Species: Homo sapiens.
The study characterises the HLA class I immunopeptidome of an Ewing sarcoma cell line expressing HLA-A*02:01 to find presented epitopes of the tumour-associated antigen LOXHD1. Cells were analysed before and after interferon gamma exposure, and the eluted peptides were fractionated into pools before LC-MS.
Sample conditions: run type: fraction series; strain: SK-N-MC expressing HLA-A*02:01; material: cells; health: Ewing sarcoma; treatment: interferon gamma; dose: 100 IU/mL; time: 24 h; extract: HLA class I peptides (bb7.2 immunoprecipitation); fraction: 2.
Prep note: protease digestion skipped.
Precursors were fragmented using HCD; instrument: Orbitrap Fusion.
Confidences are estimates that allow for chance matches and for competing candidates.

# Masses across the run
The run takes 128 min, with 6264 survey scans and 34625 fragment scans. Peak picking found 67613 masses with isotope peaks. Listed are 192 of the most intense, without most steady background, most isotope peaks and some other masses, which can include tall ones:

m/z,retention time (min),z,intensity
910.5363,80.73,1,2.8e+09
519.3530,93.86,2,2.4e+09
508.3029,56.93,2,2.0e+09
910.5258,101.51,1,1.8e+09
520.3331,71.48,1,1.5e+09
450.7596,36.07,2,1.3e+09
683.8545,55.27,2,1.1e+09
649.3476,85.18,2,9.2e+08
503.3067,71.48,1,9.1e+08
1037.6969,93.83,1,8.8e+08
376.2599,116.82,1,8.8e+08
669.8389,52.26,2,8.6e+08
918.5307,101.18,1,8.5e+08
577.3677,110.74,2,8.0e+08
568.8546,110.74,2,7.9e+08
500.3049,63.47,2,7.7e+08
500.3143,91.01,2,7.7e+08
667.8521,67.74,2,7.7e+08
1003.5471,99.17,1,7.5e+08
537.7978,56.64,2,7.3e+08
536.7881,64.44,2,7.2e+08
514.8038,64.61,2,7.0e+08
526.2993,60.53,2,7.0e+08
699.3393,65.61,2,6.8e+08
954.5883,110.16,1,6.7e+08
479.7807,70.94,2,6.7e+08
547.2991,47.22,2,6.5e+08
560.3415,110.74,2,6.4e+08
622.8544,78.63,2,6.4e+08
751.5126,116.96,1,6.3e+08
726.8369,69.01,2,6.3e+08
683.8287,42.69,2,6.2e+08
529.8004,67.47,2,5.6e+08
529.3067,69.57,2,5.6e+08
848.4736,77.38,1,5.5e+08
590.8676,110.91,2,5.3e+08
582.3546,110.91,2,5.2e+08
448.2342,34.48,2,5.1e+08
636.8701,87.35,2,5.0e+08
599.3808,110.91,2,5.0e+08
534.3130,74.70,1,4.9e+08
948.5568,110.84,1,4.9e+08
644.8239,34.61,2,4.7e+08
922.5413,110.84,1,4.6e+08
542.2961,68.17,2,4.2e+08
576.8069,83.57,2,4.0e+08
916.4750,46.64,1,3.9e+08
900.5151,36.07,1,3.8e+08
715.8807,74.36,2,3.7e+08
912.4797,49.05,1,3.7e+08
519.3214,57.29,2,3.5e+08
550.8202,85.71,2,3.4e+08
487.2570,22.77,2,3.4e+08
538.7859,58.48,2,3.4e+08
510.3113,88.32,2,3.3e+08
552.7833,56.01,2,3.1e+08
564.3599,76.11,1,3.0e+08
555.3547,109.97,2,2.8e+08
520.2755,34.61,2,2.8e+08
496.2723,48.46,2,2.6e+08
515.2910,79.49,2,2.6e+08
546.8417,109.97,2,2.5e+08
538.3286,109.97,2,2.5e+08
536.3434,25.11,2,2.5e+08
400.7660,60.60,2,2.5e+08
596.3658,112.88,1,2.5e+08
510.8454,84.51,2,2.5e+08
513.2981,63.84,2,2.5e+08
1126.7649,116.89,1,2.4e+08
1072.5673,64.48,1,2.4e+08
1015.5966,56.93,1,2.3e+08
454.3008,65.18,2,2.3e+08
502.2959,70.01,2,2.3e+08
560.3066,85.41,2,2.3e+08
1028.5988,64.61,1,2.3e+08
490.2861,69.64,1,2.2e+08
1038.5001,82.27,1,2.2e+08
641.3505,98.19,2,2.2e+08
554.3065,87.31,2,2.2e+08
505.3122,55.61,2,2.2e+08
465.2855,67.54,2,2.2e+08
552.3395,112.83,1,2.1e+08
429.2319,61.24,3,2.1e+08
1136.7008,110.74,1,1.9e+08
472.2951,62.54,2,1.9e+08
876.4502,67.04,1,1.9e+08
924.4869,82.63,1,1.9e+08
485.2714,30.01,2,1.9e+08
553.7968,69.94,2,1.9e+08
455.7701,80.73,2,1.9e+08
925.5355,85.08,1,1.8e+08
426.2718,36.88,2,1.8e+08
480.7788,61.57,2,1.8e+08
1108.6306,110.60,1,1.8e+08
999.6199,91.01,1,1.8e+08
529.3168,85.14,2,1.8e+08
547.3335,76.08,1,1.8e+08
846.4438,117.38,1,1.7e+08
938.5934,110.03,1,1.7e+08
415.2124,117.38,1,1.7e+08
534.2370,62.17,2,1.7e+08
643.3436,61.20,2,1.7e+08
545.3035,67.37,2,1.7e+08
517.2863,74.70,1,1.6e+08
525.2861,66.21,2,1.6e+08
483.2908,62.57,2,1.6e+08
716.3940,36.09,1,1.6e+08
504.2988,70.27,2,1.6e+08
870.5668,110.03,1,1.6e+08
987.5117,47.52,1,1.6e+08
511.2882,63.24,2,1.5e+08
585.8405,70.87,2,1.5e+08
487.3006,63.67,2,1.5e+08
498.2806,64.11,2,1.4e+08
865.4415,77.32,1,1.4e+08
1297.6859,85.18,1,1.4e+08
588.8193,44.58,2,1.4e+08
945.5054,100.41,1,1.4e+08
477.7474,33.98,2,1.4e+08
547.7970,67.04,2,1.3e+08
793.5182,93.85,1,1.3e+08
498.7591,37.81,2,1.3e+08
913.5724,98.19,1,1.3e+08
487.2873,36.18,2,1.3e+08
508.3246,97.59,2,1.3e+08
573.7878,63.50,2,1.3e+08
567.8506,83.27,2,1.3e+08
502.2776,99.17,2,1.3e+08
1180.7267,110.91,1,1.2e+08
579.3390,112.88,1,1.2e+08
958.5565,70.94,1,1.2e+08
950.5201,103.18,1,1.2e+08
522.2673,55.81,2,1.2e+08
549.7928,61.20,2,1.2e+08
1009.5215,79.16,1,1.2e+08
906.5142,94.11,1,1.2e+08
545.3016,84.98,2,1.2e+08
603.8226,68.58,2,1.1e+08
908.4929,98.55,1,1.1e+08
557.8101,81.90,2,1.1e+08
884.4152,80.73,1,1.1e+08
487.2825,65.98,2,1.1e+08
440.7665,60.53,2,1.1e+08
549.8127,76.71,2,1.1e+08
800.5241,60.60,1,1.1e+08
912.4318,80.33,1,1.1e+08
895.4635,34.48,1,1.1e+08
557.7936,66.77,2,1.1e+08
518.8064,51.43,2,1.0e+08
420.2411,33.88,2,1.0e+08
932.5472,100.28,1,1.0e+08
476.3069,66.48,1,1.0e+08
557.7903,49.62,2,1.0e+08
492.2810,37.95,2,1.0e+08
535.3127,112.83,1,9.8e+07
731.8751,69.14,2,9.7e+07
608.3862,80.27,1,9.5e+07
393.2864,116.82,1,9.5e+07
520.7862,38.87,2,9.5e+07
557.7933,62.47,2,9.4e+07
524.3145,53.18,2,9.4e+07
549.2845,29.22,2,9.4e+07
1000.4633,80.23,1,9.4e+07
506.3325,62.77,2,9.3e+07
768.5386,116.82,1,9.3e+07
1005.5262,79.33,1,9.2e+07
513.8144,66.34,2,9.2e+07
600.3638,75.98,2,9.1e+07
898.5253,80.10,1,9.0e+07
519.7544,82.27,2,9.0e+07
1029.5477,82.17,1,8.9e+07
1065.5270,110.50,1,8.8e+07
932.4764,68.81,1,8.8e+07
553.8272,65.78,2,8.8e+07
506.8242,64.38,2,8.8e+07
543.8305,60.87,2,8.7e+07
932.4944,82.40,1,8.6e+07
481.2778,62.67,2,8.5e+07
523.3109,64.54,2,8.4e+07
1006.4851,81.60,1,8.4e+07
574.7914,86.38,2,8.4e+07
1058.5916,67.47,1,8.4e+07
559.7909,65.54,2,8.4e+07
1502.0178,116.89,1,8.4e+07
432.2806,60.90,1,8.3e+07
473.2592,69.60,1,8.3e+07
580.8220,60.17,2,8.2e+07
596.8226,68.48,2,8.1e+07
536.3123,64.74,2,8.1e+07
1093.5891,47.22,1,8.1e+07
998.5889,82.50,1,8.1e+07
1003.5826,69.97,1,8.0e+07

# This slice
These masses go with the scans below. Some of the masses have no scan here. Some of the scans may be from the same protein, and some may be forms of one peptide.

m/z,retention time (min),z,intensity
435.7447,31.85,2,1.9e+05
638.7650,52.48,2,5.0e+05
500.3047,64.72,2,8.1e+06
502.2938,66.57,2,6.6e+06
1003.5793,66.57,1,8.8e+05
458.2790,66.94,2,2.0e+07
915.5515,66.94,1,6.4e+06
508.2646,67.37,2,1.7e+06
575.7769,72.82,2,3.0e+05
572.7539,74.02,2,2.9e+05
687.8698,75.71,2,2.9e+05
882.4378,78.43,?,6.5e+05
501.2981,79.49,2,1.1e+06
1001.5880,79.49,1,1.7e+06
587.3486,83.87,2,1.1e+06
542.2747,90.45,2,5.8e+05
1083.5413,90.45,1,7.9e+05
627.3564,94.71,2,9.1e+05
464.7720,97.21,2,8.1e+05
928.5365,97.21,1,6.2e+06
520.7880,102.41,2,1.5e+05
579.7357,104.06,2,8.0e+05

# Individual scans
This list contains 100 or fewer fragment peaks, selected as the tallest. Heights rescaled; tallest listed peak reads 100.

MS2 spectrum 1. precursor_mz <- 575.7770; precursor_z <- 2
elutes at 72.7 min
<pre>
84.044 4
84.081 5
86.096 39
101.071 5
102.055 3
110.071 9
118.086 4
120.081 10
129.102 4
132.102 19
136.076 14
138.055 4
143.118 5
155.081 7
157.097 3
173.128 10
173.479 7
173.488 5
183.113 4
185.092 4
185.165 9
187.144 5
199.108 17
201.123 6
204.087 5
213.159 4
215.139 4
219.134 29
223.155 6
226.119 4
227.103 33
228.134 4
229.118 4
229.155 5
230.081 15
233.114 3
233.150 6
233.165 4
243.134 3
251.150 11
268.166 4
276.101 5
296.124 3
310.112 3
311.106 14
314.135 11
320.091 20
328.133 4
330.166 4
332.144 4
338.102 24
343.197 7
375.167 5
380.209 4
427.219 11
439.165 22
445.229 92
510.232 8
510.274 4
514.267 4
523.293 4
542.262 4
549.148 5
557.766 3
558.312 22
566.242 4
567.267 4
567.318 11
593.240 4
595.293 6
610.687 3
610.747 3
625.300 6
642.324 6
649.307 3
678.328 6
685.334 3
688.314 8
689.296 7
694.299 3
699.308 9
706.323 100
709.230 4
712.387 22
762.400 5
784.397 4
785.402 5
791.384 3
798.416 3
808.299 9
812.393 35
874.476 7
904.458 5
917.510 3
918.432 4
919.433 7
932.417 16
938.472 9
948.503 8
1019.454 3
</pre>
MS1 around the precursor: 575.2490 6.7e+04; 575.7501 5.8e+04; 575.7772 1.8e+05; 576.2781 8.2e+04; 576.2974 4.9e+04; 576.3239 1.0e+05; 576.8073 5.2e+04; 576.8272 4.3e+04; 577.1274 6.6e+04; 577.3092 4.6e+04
Annotated peaks: y1 = 132.10 | y2 = 219.13 | y4 = 445.23 | y5 = 558.31 | y7 = 712.39 | b2 = 311.11 | b3 = 439.17 | b5 = 593.24 | b6 = 706.32 | b8 = 932.42 | b9 = 1019.45 | y2-H2O = 201.12 | y3-H2O = 330.17 | y4-H2O = 427.22 | b3-CH4SO = 375.17 | b6-CH4SO = 642.32 | b6-H2O = 688.31 | b6-NH3 = 689.30 | a6 = 678.33 | precursor-NH3++ = 567.27 | PG internal = 155.08 | PE-CO internal = 199.11 | QP internal = 226.12 | PE internal = 227.10 | PGL internal = 268.17 | M[+15.9949]Q internal = 276.10 | PES-H2O internal = 296.12 | PES internal = 314.14 | immonium E-H2O = 84.04 | immonium L/I = 86.10 | immonium Q = 101.07 | immonium E = 102.06 | immonium Y = 136.08
Assignment: YM[+15.9949]QPGLPESL
Posterior probability: 0.99
From: Ubiquitin carboxyl-terminal hydrolase 24 (USP24, Q9UPU5)

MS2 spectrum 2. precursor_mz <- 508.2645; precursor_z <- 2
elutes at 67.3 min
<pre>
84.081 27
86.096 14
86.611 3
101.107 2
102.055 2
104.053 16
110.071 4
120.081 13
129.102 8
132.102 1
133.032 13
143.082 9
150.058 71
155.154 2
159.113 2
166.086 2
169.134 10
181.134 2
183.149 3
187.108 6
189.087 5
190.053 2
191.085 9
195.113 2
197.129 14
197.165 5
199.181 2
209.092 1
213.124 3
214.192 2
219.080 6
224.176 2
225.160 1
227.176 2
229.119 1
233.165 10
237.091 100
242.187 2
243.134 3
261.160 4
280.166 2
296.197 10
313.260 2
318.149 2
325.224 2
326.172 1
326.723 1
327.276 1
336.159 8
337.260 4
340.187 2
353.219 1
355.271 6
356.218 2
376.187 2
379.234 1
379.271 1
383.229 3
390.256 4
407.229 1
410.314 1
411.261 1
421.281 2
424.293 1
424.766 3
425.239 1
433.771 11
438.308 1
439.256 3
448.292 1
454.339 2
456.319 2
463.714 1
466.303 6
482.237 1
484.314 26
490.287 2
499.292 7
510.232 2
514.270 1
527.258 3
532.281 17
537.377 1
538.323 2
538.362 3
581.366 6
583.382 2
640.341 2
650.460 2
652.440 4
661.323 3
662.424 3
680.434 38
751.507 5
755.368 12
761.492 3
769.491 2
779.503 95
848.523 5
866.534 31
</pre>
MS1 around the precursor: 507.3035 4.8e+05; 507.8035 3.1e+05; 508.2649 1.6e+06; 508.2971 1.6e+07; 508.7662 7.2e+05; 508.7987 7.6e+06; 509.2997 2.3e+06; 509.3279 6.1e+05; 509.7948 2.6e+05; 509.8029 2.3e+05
Annotated peaks: y1 = 132.10 | y5 = 527.26 | y6 = 640.34 | y7 = 755.37 | b2 = 261.16 | b3 = 376.19 | y5-NH3 = 510.23 | a2 = 233.17 | immonium L/I = 86.10 | immonium H = 110.07 | immonium F = 120.08
Assignment: FLDLSHNGL
Posterior probability: 0.25
Other candidates: something else (confidence 0.75)
From: Nischarin (NISCH, Q9Y2I1), if the peptide is right
Likely interfering peptide: KLLEPVVSM, 2+, precursor 508.30. Ions: y1 = 150.06 | y2 = 237.09 | b2 = 242.19 | y3 = 336.16 | b3 = 355.27 | b4 = 484.31 | y5 = 532.28 | b5 = 581.37 | y6 = 661.32 | b6 = 680.43 | b7 = 779.50 | b8 = 866.53

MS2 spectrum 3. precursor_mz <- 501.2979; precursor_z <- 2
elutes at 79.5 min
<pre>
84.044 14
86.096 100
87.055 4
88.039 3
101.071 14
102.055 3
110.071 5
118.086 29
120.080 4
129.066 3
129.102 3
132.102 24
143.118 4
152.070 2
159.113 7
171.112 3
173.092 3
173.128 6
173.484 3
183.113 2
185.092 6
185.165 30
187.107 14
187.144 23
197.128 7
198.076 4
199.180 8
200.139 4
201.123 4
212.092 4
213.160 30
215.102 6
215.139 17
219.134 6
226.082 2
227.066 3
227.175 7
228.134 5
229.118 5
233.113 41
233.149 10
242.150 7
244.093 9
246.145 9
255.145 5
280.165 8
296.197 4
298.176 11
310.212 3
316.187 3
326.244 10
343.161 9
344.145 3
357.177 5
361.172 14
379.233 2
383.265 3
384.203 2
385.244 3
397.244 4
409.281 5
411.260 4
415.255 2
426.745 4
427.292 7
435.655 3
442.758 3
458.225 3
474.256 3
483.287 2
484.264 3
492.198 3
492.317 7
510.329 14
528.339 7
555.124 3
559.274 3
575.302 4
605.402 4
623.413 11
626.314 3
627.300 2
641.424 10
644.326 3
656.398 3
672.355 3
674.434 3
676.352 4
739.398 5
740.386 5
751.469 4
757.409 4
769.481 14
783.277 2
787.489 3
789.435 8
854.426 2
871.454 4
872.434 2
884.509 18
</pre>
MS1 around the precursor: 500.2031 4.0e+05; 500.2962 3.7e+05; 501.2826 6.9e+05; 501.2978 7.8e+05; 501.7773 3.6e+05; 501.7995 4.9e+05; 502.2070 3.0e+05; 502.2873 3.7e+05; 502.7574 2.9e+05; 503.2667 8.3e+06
Annotated peaks: y1 = 118.09 | y2 = 233.11 | y3 = 361.17 | y4 = 474.26 | y5 = 575.30 | y6 = 676.35 | y7 = 789.44 | b2 = 213.16 | b3 = 326.24 | b4 = 427.29 | b5 = 528.34 | b6 = 641.42 | b7 = 769.48 | b8 = 884.51 | y2-H2O = 215.10 | y3-H2O = 343.16 | y3-NH3 = 344.15 | b4-H2O = 409.28 | b5-H2O = 510.33 | b6-H2O = 623.41 | b7-H2O = 751.47 | a2 = 185.17 | LT-CO internal = 187.14 | LT-H2O internal = 197.13 | IL-CO internal = 199.18 | LT internal = 215.14 | IL internal = 227.18 | IQ internal = 242.15 | QD internal = 244.09 | LTT-H2O internal = 298.18 | LTT internal = 316.19 | IQD internal = 357.18 | TIQD internal = 458.23 | immonium Q-NH3 = 84.04 | immonium L/I = 86.10 | immonium D = 88.04 | immonium Q = 101.07
Assignment: VILTTIQDV
Posterior probability: 0.99
From: Ubiquitin carboxyl-terminal hydrolase 24 (USP24, Q9UPU5)

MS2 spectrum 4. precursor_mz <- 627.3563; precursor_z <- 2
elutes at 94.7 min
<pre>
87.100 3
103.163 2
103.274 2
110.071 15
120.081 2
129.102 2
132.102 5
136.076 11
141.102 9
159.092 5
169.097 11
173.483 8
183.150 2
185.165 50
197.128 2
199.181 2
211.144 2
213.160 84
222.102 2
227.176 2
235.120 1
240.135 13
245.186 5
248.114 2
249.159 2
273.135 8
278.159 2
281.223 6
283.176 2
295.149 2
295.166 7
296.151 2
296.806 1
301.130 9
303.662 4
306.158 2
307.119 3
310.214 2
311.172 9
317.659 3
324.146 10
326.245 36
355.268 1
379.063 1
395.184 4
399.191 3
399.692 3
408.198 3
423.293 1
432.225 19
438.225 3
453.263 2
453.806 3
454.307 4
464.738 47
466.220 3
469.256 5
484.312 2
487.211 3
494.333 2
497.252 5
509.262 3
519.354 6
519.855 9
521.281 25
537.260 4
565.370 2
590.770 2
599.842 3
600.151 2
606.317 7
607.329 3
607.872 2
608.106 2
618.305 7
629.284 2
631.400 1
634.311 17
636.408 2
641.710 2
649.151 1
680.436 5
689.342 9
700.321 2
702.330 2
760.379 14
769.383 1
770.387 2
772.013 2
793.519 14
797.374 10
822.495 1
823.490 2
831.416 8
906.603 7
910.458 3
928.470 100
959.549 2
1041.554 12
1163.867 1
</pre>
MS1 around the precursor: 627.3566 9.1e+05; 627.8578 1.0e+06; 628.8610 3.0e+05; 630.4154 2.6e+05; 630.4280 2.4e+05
Annotated peaks: y1 = 132.10 | y2 = 295.17 | y3 = 432.23 | y4 = 618.31 | y5 = 689.34 | y6 = 760.38 | y7 = 831.42 | y8 = 928.47 | y8++ = 464.74 | y9 = 1041.55 | y9++ = 521.28 | b2 = 213.16 | b3 = 326.25 | b4 = 423.29 | b5 = 494.33 | b6 = 565.37 | b7 = 636.41 | b8 = 822.50 | b9 = 959.55 | a2 = 185.17 | PA-CO internal = 141.10 | PA internal = 169.10 | LP-CO internal = 183.15 | LL-CO internal = 199.18 | LP internal = 211.14 | LL internal = 227.18 | PAA internal = 240.14 | HY-CO internal = 273.14 | WH-CO internal = 296.15 | HY internal = 301.13 | PAAA internal = 311.17 | WH internal = 324.15 | AWH internal = 395.18 | AAWH internal = 466.22 | WHY internal = 487.21 | PAAAW internal = 497.25 | PAAAWH internal = 634.31 | immonium H = 110.07 | immonium Y = 136.08 | immonium W = 159.09
Assignment: VLLPAAAWHYL
Posterior probability: 0.99
From: Ubiquitin carboxyl-terminal hydrolase 11 (USP11, P51784)

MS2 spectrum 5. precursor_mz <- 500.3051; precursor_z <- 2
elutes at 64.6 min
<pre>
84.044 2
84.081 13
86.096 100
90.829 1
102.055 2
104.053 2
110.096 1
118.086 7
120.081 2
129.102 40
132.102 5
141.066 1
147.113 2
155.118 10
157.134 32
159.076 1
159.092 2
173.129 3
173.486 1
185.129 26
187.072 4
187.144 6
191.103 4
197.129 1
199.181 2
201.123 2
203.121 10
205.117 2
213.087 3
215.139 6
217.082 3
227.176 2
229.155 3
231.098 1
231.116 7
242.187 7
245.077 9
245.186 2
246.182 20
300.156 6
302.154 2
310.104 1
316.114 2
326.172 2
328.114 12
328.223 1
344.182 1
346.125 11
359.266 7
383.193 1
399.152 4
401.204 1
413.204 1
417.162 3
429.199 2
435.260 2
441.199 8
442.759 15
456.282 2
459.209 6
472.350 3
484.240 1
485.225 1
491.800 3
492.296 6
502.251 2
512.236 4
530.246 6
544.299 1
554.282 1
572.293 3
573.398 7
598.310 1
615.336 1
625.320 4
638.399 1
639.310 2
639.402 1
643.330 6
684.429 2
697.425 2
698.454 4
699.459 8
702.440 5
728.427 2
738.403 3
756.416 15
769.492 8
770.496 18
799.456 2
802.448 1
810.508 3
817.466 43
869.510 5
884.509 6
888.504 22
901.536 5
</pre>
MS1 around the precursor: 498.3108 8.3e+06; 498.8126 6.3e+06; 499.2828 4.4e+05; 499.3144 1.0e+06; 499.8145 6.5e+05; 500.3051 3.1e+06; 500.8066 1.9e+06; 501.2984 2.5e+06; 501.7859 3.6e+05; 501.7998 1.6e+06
Annotated peaks: -
Assignment: unassigned
Seems to contain ions of: LADETLLKV, 2+, precursor 501.30. Ions: y1 = 118.09 | b2 = 185.13 | y2 = 246.18 | b3 = 300.16 | y3 = 359.27 | b4 = 429.20 | y4 = 472.35 | b5 = 530.25 | y5 = 573.40 | b6 = 643.33 | y6 = 702.44 | b7 = 756.42 | y7 = 817.47 | b8 = 884.51 | y8 = 888.50

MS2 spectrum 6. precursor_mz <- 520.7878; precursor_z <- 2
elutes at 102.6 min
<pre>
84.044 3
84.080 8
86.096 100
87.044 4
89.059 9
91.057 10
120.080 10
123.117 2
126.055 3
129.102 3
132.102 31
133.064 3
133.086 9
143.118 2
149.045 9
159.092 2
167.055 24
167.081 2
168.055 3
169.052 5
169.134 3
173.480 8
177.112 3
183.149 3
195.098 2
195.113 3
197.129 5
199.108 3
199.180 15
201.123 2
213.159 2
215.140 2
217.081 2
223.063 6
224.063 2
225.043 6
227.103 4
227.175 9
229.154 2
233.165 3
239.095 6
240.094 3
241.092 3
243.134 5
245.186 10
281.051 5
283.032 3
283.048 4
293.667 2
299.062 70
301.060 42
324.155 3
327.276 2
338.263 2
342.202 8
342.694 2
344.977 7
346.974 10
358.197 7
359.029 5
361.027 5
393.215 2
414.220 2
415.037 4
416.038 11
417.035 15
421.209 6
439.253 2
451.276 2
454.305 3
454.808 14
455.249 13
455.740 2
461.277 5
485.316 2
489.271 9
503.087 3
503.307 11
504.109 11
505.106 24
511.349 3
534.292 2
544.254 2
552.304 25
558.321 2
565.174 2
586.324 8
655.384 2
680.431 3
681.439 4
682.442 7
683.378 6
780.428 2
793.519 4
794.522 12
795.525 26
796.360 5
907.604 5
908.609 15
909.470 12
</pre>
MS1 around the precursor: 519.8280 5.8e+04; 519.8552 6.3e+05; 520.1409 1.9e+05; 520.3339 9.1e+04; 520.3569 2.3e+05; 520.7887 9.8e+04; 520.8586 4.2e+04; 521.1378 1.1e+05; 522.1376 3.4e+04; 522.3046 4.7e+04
Annotated peaks: y1 = 132.10 | y3 = 358.20 | b2 = 227.18 | b3 = 342.20 | b4 = 439.25 | b6 = 683.38 | b7 = 780.43 | b8 = 909.47 | y2-H2O = 243.13 | a2 = 199.18 | a6 = 655.38 | immonium E-H2O = 84.04 | immonium L/I = 86.10
Assignment: LLDPLMPEL
Posterior probability: 0.95
From: 28S rRNA (cytosine-C(5))-methyltransferase (NSUN5, Q96P11)

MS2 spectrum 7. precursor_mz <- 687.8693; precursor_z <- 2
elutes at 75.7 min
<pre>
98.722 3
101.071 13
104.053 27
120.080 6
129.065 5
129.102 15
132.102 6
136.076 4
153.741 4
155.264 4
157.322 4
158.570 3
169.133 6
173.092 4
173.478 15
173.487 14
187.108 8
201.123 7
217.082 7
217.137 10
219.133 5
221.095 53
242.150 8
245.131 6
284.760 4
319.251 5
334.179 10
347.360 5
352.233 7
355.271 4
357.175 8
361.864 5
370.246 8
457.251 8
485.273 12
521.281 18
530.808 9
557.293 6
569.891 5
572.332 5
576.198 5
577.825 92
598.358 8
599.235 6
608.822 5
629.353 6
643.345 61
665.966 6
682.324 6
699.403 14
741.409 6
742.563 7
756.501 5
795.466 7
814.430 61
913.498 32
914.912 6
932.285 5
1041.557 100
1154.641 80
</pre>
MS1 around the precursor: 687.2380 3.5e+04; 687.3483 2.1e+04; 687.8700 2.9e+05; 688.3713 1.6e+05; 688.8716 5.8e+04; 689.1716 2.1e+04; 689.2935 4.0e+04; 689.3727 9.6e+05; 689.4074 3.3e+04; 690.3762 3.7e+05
Annotated peaks: y2 = 221.10 | y3 = 334.18 | b3 = 370.25 | b4 = 485.27 | b5 = 598.36 | b6 = 699.40 | b7 = 814.43 | b8 = 913.50 | b8++ = 457.25 | b9 = 1041.56 | b9++ = 521.28 | b10 = 1154.64 | b10++ = 577.83 | b11++ = 643.35 | b3-H2O = 352.23 | TD internal = 217.08 | IM-CO internal = 217.14 | LQ internal = 242.15 | IM internal = 245.13 | LQD internal = 357.18 | immonium Q = 101.07 | immonium M = 104.05
Assignment: KLQDLTDVQIMA
Posterior probability: 0.99
From: SLAIN motif-containing protein 1 (SLAIN1, Q8ND83)

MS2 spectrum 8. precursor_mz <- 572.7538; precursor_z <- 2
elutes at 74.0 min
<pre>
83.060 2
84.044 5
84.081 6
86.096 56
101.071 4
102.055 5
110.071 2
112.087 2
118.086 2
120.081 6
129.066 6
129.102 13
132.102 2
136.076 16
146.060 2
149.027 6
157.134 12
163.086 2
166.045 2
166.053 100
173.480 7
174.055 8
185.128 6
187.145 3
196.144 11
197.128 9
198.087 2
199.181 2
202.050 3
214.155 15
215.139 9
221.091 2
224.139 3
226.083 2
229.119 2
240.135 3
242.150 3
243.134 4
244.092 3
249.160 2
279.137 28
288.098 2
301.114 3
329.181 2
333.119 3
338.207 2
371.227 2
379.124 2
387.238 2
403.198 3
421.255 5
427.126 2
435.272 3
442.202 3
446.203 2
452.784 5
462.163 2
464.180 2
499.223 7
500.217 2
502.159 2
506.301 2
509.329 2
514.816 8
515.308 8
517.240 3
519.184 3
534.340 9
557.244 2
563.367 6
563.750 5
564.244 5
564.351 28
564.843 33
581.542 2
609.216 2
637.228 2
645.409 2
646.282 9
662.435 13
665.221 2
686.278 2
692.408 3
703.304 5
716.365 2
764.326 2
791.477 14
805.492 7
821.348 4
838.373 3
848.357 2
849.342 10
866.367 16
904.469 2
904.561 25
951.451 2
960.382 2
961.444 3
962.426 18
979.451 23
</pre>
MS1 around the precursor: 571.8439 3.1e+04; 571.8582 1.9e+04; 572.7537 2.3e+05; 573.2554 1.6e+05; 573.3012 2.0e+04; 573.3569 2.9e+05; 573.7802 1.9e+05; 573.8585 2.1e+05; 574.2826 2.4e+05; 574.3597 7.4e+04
Annotated peaks: -
Assignment: no confident match

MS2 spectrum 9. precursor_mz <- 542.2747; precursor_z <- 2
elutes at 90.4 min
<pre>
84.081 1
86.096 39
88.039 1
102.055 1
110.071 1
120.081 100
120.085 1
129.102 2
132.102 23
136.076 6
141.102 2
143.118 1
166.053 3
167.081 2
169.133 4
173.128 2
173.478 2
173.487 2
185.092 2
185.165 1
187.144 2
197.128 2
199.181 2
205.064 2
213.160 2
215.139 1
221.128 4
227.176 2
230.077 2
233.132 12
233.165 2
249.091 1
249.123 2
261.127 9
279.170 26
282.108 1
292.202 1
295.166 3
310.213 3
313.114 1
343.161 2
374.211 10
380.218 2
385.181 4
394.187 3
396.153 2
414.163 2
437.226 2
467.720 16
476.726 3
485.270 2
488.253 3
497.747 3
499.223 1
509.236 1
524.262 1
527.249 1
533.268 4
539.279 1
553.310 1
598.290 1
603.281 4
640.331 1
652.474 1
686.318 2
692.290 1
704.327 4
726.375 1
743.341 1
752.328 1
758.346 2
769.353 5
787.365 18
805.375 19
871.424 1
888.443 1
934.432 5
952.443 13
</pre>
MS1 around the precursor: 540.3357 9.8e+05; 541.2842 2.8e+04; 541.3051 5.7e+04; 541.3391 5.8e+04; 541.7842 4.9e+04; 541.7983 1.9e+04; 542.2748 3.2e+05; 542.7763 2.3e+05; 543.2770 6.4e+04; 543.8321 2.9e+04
Annotated peaks: y1 = 132.10 | y2 = 279.17 | y3 = 380.22 | b2 = 261.13 | b3 = 374.21 | b4 = 488.25 | b5 = 603.28 | b6 = 704.33 | b7 = 805.38 | b8 = 952.44 | b2-CH4SO = 197.13 | b3-CH4SO = 310.21 | b5-CH4SO = 539.28 | b6-CH4SO = 640.33 | b6-H2O = 686.32 | b7-H2O = 787.37 | b8-CH4SO = 888.44 | b8-H2O = 934.43 | a2 = 233.13 | precursor-H2O++ = 533.27 | LI-CO internal = 199.18 | TF-CO internal = 221.13 | LI internal = 227.18 | ND internal = 230.08 | TF internal = 249.12 | IND internal = 343.16 | immonium L/I = 86.10 | immonium D = 88.04 | immonium F = 120.08
Assignment: M[+15.9949]LINDTTFL
Posterior probability: 0.99
From: Ubiquitin conjugation factor E4 B (UBE4B, O95155)

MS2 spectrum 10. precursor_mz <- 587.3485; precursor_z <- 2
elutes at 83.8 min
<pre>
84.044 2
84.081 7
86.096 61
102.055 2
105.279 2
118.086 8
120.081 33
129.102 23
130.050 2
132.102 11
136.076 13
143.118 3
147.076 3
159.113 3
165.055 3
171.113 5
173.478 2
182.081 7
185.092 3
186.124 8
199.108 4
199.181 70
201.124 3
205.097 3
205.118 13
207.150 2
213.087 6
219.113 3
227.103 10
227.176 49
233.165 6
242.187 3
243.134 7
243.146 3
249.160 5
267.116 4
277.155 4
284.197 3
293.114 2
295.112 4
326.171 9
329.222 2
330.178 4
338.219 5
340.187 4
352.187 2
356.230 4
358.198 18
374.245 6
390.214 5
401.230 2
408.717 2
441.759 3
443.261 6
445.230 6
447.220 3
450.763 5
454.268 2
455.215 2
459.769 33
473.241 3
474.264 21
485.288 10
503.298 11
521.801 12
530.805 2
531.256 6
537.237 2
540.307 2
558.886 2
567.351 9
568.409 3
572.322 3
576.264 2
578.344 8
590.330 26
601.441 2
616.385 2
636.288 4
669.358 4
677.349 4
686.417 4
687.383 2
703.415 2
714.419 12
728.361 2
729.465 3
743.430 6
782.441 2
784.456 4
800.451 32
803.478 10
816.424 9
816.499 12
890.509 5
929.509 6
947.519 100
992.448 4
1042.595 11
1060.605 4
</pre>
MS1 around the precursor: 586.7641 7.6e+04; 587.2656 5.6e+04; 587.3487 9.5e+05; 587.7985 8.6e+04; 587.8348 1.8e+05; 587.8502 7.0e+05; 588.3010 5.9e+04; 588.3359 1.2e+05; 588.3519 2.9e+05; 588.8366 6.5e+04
Annotated peaks: y1 = 132.10 | y3 = 358.20 | y4 = 445.23 | y7 = 743.43 | y8 = 800.45 | y9 = 947.52 | y9++ = 474.26 | y10 = 1060.61 | y10++ = 530.81 | b2 = 227.18 | b3 = 374.25 | b6 = 616.39 | b7 = 729.47 | b8 = 816.50 | b10 = 1042.60 | b10++ = 521.80 | y2-H2O = 243.13 | y3-H2O = 340.19 | y5-H2O = 540.31 | y8-H2O = 782.44 | y9-H2O = 929.51 | b3-H2O = 356.23 | a2 = 199.18 | precursor-H2O++ = 578.34 | SP internal = 185.09 | GK internal = 186.12 | PE-CO internal = 199.11 | LS internal = 201.12 | FG internal = 205.10 | PE internal = 227.10 | KL internal = 242.19 | GGK internal = 243.15 | FGGK internal = 390.21 | immonium E-H2O = 84.04 | immonium K-NH3 = 84.08 | immonium L/I = 86.10 | immonium E = 102.06 | immonium F = 120.08
Assignment: LLFGGKLSPEL
Posterior probability: 0.99
From: Hexokinase-2 (HK2, P52789)

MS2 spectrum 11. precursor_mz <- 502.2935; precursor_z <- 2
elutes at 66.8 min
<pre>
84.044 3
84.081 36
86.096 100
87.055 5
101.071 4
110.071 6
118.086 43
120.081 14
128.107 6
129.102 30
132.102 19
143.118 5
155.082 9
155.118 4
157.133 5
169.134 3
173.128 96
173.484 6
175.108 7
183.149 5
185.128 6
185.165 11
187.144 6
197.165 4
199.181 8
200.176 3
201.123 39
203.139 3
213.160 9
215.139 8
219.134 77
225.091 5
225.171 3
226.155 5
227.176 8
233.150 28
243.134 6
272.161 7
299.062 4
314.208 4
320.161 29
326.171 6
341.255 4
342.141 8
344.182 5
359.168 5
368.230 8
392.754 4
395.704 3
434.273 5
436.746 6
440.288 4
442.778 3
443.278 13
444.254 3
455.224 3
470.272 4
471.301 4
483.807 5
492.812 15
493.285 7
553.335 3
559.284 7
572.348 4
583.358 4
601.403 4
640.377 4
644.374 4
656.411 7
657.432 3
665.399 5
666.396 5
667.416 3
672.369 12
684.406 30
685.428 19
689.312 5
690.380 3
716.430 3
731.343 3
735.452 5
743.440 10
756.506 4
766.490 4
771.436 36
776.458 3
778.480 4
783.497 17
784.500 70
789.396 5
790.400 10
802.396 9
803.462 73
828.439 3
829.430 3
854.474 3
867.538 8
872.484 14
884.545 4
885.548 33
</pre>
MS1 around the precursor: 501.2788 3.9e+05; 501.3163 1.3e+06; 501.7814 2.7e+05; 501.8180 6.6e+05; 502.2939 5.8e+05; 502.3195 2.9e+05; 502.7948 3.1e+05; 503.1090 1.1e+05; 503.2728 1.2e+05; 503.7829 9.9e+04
Annotated peaks: y1 = 132.10 | y2 = 233.15 | y5 = 601.40 | y6 = 716.43 | y7 = 803.46 | b2 = 201.12 | b5 = 559.28 | b6 = 672.37 | b7 = 771.44 | b8 = 872.48 | b8++ = 436.75 | y2-H2O = 215.14 | y3-H2O = 314.21 | b8-H2O = 854.47 | a2 = 173.13 | a6 = 644.37 | a7 = 743.44 | precursor-H2O++ = 493.29 | SDR internal = 359.17 | immonium L/I = 86.10
Assignment: SISDRLVTL
Posterior probability: 0.99
From: RING finger and SPRY domain-containing protein 1 (RSPRY1, Q96DX4)

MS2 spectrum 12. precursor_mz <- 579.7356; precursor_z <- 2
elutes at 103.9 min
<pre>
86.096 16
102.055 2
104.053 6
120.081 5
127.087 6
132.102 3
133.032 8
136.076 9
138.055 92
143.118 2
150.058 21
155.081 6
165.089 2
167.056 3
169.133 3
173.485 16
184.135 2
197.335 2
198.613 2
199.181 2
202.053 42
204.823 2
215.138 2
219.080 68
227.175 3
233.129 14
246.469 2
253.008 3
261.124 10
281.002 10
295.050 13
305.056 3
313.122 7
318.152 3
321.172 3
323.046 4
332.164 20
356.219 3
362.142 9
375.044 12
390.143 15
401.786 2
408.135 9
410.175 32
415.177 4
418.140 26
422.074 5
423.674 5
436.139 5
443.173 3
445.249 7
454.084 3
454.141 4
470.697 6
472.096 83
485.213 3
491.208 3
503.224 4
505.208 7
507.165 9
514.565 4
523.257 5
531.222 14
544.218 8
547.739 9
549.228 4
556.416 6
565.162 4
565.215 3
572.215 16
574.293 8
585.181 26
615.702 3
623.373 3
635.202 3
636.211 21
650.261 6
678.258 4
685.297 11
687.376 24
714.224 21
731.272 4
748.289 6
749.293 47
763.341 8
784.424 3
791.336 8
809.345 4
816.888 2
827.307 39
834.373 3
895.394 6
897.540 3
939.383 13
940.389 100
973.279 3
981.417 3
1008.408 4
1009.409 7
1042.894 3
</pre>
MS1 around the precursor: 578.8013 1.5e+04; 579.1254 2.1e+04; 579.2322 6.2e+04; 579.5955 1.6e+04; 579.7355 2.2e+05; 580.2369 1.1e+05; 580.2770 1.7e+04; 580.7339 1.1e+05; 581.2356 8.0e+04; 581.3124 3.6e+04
Annotated peaks: -
Assignment: unknown

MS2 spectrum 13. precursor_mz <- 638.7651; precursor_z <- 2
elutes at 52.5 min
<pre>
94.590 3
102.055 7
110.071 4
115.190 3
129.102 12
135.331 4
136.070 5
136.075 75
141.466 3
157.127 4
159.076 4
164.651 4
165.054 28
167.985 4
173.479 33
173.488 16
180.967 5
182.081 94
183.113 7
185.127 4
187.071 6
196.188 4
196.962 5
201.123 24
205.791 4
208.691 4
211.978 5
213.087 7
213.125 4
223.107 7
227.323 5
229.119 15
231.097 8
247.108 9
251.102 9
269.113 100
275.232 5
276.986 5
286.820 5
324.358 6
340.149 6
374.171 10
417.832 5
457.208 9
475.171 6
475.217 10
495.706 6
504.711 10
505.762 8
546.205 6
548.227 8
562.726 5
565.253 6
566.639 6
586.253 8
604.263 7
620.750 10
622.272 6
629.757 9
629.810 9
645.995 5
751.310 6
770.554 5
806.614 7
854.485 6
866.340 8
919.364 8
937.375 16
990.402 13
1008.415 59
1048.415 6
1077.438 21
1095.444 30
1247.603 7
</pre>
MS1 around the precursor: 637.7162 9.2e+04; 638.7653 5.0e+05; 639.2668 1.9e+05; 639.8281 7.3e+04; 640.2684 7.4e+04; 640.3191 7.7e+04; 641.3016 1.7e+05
Annotated peaks: y1 = 182.08 | y2 = 269.11 | y3 = 340.15 | y9 = 1048.42 | b2 = 229.12 | b5 = 622.27 | b6 = 751.31 | b7 = 866.34 | b8 = 937.38 | b9 = 1008.42 | b10 = 1095.44 | y2-H2O = 251.10 | b3-H2O = 374.17 | b4-H2O = 475.22 | b5-H2O = 604.26 | b8-H2O = 919.36 | b9-H2O = 990.40 | b10-H2O = 1077.44 | a1 = 102.06 | a2 = 201.12 | precursor-H2O++ = 629.76 | AS internal = 159.08 | DA internal = 187.07 | TE-H2O internal = 213.09 | TE internal = 231.10 | immonium Y = 136.08
Assignment: EVYTEEDAASY
Posterior probability: 0.99
From: cAMP-dependent protein kinase type I-alpha regulatory subunit (PRKAR1A, P10644)

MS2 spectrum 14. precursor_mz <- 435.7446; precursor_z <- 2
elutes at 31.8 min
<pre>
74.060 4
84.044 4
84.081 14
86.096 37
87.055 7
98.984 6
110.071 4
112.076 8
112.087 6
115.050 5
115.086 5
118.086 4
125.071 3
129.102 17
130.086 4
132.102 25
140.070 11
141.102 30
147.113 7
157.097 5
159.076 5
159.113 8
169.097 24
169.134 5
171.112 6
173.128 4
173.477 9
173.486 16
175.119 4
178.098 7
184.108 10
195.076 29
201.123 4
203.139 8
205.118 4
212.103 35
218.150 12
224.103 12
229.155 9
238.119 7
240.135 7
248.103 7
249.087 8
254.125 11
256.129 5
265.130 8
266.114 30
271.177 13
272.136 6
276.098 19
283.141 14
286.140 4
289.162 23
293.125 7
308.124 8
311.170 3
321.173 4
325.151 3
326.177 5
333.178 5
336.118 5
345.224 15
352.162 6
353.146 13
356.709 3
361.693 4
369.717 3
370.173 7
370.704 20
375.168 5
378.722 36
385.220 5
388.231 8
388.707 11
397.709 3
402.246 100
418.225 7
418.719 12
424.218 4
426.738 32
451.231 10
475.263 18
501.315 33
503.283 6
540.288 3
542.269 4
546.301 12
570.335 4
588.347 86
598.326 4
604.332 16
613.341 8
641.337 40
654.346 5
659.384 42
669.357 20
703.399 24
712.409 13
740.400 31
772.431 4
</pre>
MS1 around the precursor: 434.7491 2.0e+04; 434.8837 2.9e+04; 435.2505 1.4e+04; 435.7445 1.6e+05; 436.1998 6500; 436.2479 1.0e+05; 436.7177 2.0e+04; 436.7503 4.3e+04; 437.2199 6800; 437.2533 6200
Annotated peaks: y1 = 132.10 | y3 = 345.22 | y4 = 402.25 | y5 = 501.32 | y6 = 588.35 | y7 = 659.38 | y8++ = 378.72 | b2 = 212.10 | b3 = 283.14 | b4 = 370.17 | y2-NH3 = 271.18 | y4-NH3 = 385.22 | y6-H2O = 570.34 | y8-H2O++ = 369.72 | b2-NH3 = 195.08 | b3-H2O = 265.13 | b3-NH3 = 266.11 | b4-H2O = 352.16 | b4-NH3 = 353.15 | b5-H2O = 451.23 | a1 = 87.06 | a2 = 184.11 | precursor-H2O++ = 426.74 | GG internal = 115.05 | VG-CO internal = 129.10 | PA-CO internal = 141.10 | VG internal = 157.10 | AS internal = 159.08 | PA internal = 169.10 | PAS-H2O internal = 238.12 | PAS internal = 256.13 | immonium L/I = 86.10 | immonium R-NH3 = 112.09
Assignment: NPASVGGRL
Posterior probability: 0.99
From: Lysine-specific demethylase 4A (KDM4A, O75164)

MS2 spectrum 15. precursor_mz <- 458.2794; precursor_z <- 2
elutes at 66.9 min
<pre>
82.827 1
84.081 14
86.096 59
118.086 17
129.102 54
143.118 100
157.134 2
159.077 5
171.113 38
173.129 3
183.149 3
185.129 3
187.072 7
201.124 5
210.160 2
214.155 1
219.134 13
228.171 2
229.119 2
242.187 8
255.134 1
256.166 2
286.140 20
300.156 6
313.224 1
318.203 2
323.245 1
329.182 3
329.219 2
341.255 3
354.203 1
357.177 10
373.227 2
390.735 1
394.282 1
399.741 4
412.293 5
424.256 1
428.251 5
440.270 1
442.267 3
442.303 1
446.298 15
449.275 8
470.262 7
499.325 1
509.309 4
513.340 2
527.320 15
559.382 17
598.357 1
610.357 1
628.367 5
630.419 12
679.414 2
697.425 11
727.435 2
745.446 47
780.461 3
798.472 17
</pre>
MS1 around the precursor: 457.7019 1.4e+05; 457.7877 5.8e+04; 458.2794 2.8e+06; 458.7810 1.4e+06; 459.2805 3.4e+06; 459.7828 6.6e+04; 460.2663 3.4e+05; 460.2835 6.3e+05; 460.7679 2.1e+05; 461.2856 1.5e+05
Annotated peaks: y1 = 118.09 | y2 = 219.13 | y3 = 318.20 | y4 = 446.30 | y5 = 559.38 | y6 = 630.42 | y7 = 745.45 | y7++ = 373.23 | b2 = 171.11 | b3 = 286.14 | b4 = 357.18 | b5 = 470.26 | b6 = 598.36 | b7 = 697.43 | b8 = 798.47 | b8++ = 399.74 | y2-H2O = 201.12 | y7-H2O = 727.44 | b7-H2O = 679.41 | b8-H2O = 780.46 | b8-H2O++ = 390.74 | a2 = 143.12 | a4 = 329.18 | a5 = 442.27 | precursor-H2O++ = 449.28 | AL-CO internal = 157.13 | DA-CO internal = 159.08 | AL internal = 185.13 | DA internal = 187.07 | KV internal = 228.17 | LD internal = 229.12 | LK internal = 242.19 | LDA internal = 300.16 | ALK internal = 313.22 | KVT internal = 329.22 | LKV internal = 341.26 | ALKV internal = 412.29 | DALK internal = 428.25 | LKVT internal = 442.30 | immonium K-NH3 = 84.08 | immonium L/I = 86.10
Assignment: GLDALKVTV
Posterior probability: 0.99
From: Hexokinase-2 (HK2, P52789)

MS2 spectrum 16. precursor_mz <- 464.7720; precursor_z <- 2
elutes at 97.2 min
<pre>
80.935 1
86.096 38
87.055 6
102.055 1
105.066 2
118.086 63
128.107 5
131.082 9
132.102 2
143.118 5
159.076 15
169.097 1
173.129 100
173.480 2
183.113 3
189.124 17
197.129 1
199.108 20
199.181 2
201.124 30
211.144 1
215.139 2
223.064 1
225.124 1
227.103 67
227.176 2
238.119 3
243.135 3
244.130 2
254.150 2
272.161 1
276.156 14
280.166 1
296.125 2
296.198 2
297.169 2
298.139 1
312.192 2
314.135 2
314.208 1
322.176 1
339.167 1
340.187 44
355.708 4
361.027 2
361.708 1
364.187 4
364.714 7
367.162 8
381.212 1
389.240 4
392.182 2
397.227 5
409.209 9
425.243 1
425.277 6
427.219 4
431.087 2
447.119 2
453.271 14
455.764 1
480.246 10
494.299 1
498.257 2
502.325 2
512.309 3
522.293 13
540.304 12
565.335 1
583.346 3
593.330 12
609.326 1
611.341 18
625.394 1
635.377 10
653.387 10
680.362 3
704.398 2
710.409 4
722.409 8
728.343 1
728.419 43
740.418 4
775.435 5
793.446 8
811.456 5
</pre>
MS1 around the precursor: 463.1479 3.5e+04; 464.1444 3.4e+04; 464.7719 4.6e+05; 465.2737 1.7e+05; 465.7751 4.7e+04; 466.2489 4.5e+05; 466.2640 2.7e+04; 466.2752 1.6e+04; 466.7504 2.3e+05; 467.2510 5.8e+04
Annotated peaks: y1 = 118.09 | y2 = 189.12 | y3 = 276.16 | y4 = 389.24 | y5 = 502.33 | y7 = 728.42 | b2 = 201.12 | b4 = 427.22 | b5 = 540.30 | b6 = 653.39 | b7 = 740.42 | b8 = 811.46 | y7-H2O = 710.41 | b2-H2O = 183.11 | b3-H2O = 280.17 | b4-H2O = 409.21 | b5-H2O = 522.29 | b6-H2O = 635.38 | b7-H2O = 722.41 | b8-H2O = 793.45 | a2 = 173.13 | a5 = 512.31 | a6 = 625.39 | precursor-H2O++ = 455.76 | SA-CO internal = 131.08 | SA internal = 159.08 | PE-CO internal = 199.11 | LL-CO internal = 199.18 | IP internal = 211.14 | EL-CO internal = 215.14 | EL-H2O internal = 225.12 | PE internal = 227.10 | LL internal = 227.18 | EL internal = 243.14 | LSA-H2O internal = 254.15 | LSA internal = 272.16 | LLS-H2O internal = 296.20 | LLS internal = 314.21 | IPE-H2O internal = 322.18 | IPE internal = 340.19 | IPEL internal = 453.27 | PELLSA internal = 611.34 | immonium L/I = 86.10 | immonium E = 102.06
Assignment: SIPELLSAV
Posterior probability: 0.99
From: Ubiquitin carboxyl-terminal hydrolase 24 (USP24, Q9UPU5)

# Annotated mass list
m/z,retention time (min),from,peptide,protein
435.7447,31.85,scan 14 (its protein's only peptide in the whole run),NPASVGGRL,KDM4A (rests on one peptide)
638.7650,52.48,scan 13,EVYTEEDAASY,PRKAR1A
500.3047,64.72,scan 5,no label,-
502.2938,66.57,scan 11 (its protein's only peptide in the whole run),SISDRLVTL,RSPRY1 (rests on one peptide)
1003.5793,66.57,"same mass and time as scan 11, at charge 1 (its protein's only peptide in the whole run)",SISDRLVTL,RSPRY1 (rests on one peptide)
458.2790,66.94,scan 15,GLDALKVTV,HK2
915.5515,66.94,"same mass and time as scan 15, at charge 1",GLDALKVTV,HK2
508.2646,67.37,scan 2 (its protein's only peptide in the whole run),FLDLSHNGL (only a guess),"NISCH, if the peptide is right (rests on one peptide)"
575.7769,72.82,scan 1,YM[+15.9949]QPGLPESL,USP24
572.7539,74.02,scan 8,no label,-
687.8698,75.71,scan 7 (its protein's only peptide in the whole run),KLQDLTDVQIMA,SLAIN1 (rests on one peptide)
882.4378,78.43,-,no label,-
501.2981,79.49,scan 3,VILTTIQDV,USP24
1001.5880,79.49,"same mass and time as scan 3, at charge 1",VILTTIQDV,USP24
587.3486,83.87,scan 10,LLFGGKLSPEL,HK2
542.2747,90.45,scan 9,M[+15.9949]LINDTTFL,UBE4B
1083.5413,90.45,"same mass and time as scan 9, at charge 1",M[+15.9949]LINDTTFL,UBE4B
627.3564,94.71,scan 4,VLLPAAAWHYL,USP11
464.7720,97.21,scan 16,SIPELLSAV,USP24
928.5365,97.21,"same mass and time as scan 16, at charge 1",SIPELLSAV,USP24
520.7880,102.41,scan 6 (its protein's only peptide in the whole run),LLDPLMPEL,NSUN5 (rests on one peptide)
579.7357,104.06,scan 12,no label,-

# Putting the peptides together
- Scans 1, 3 and 16: 3 peptides of Ubiquitin carboxyl-terminal hydrolase 24 (USP24, Q9UPU5). These scans cover residues 337-345, 360-368 and 1708-1717 of its 2620 residues.
- Scans 10 and 15: 2 peptides of Hexokinase-2 (HK2, P52789). These scans cover residues 318-328 and 850-858 of its 917 residues.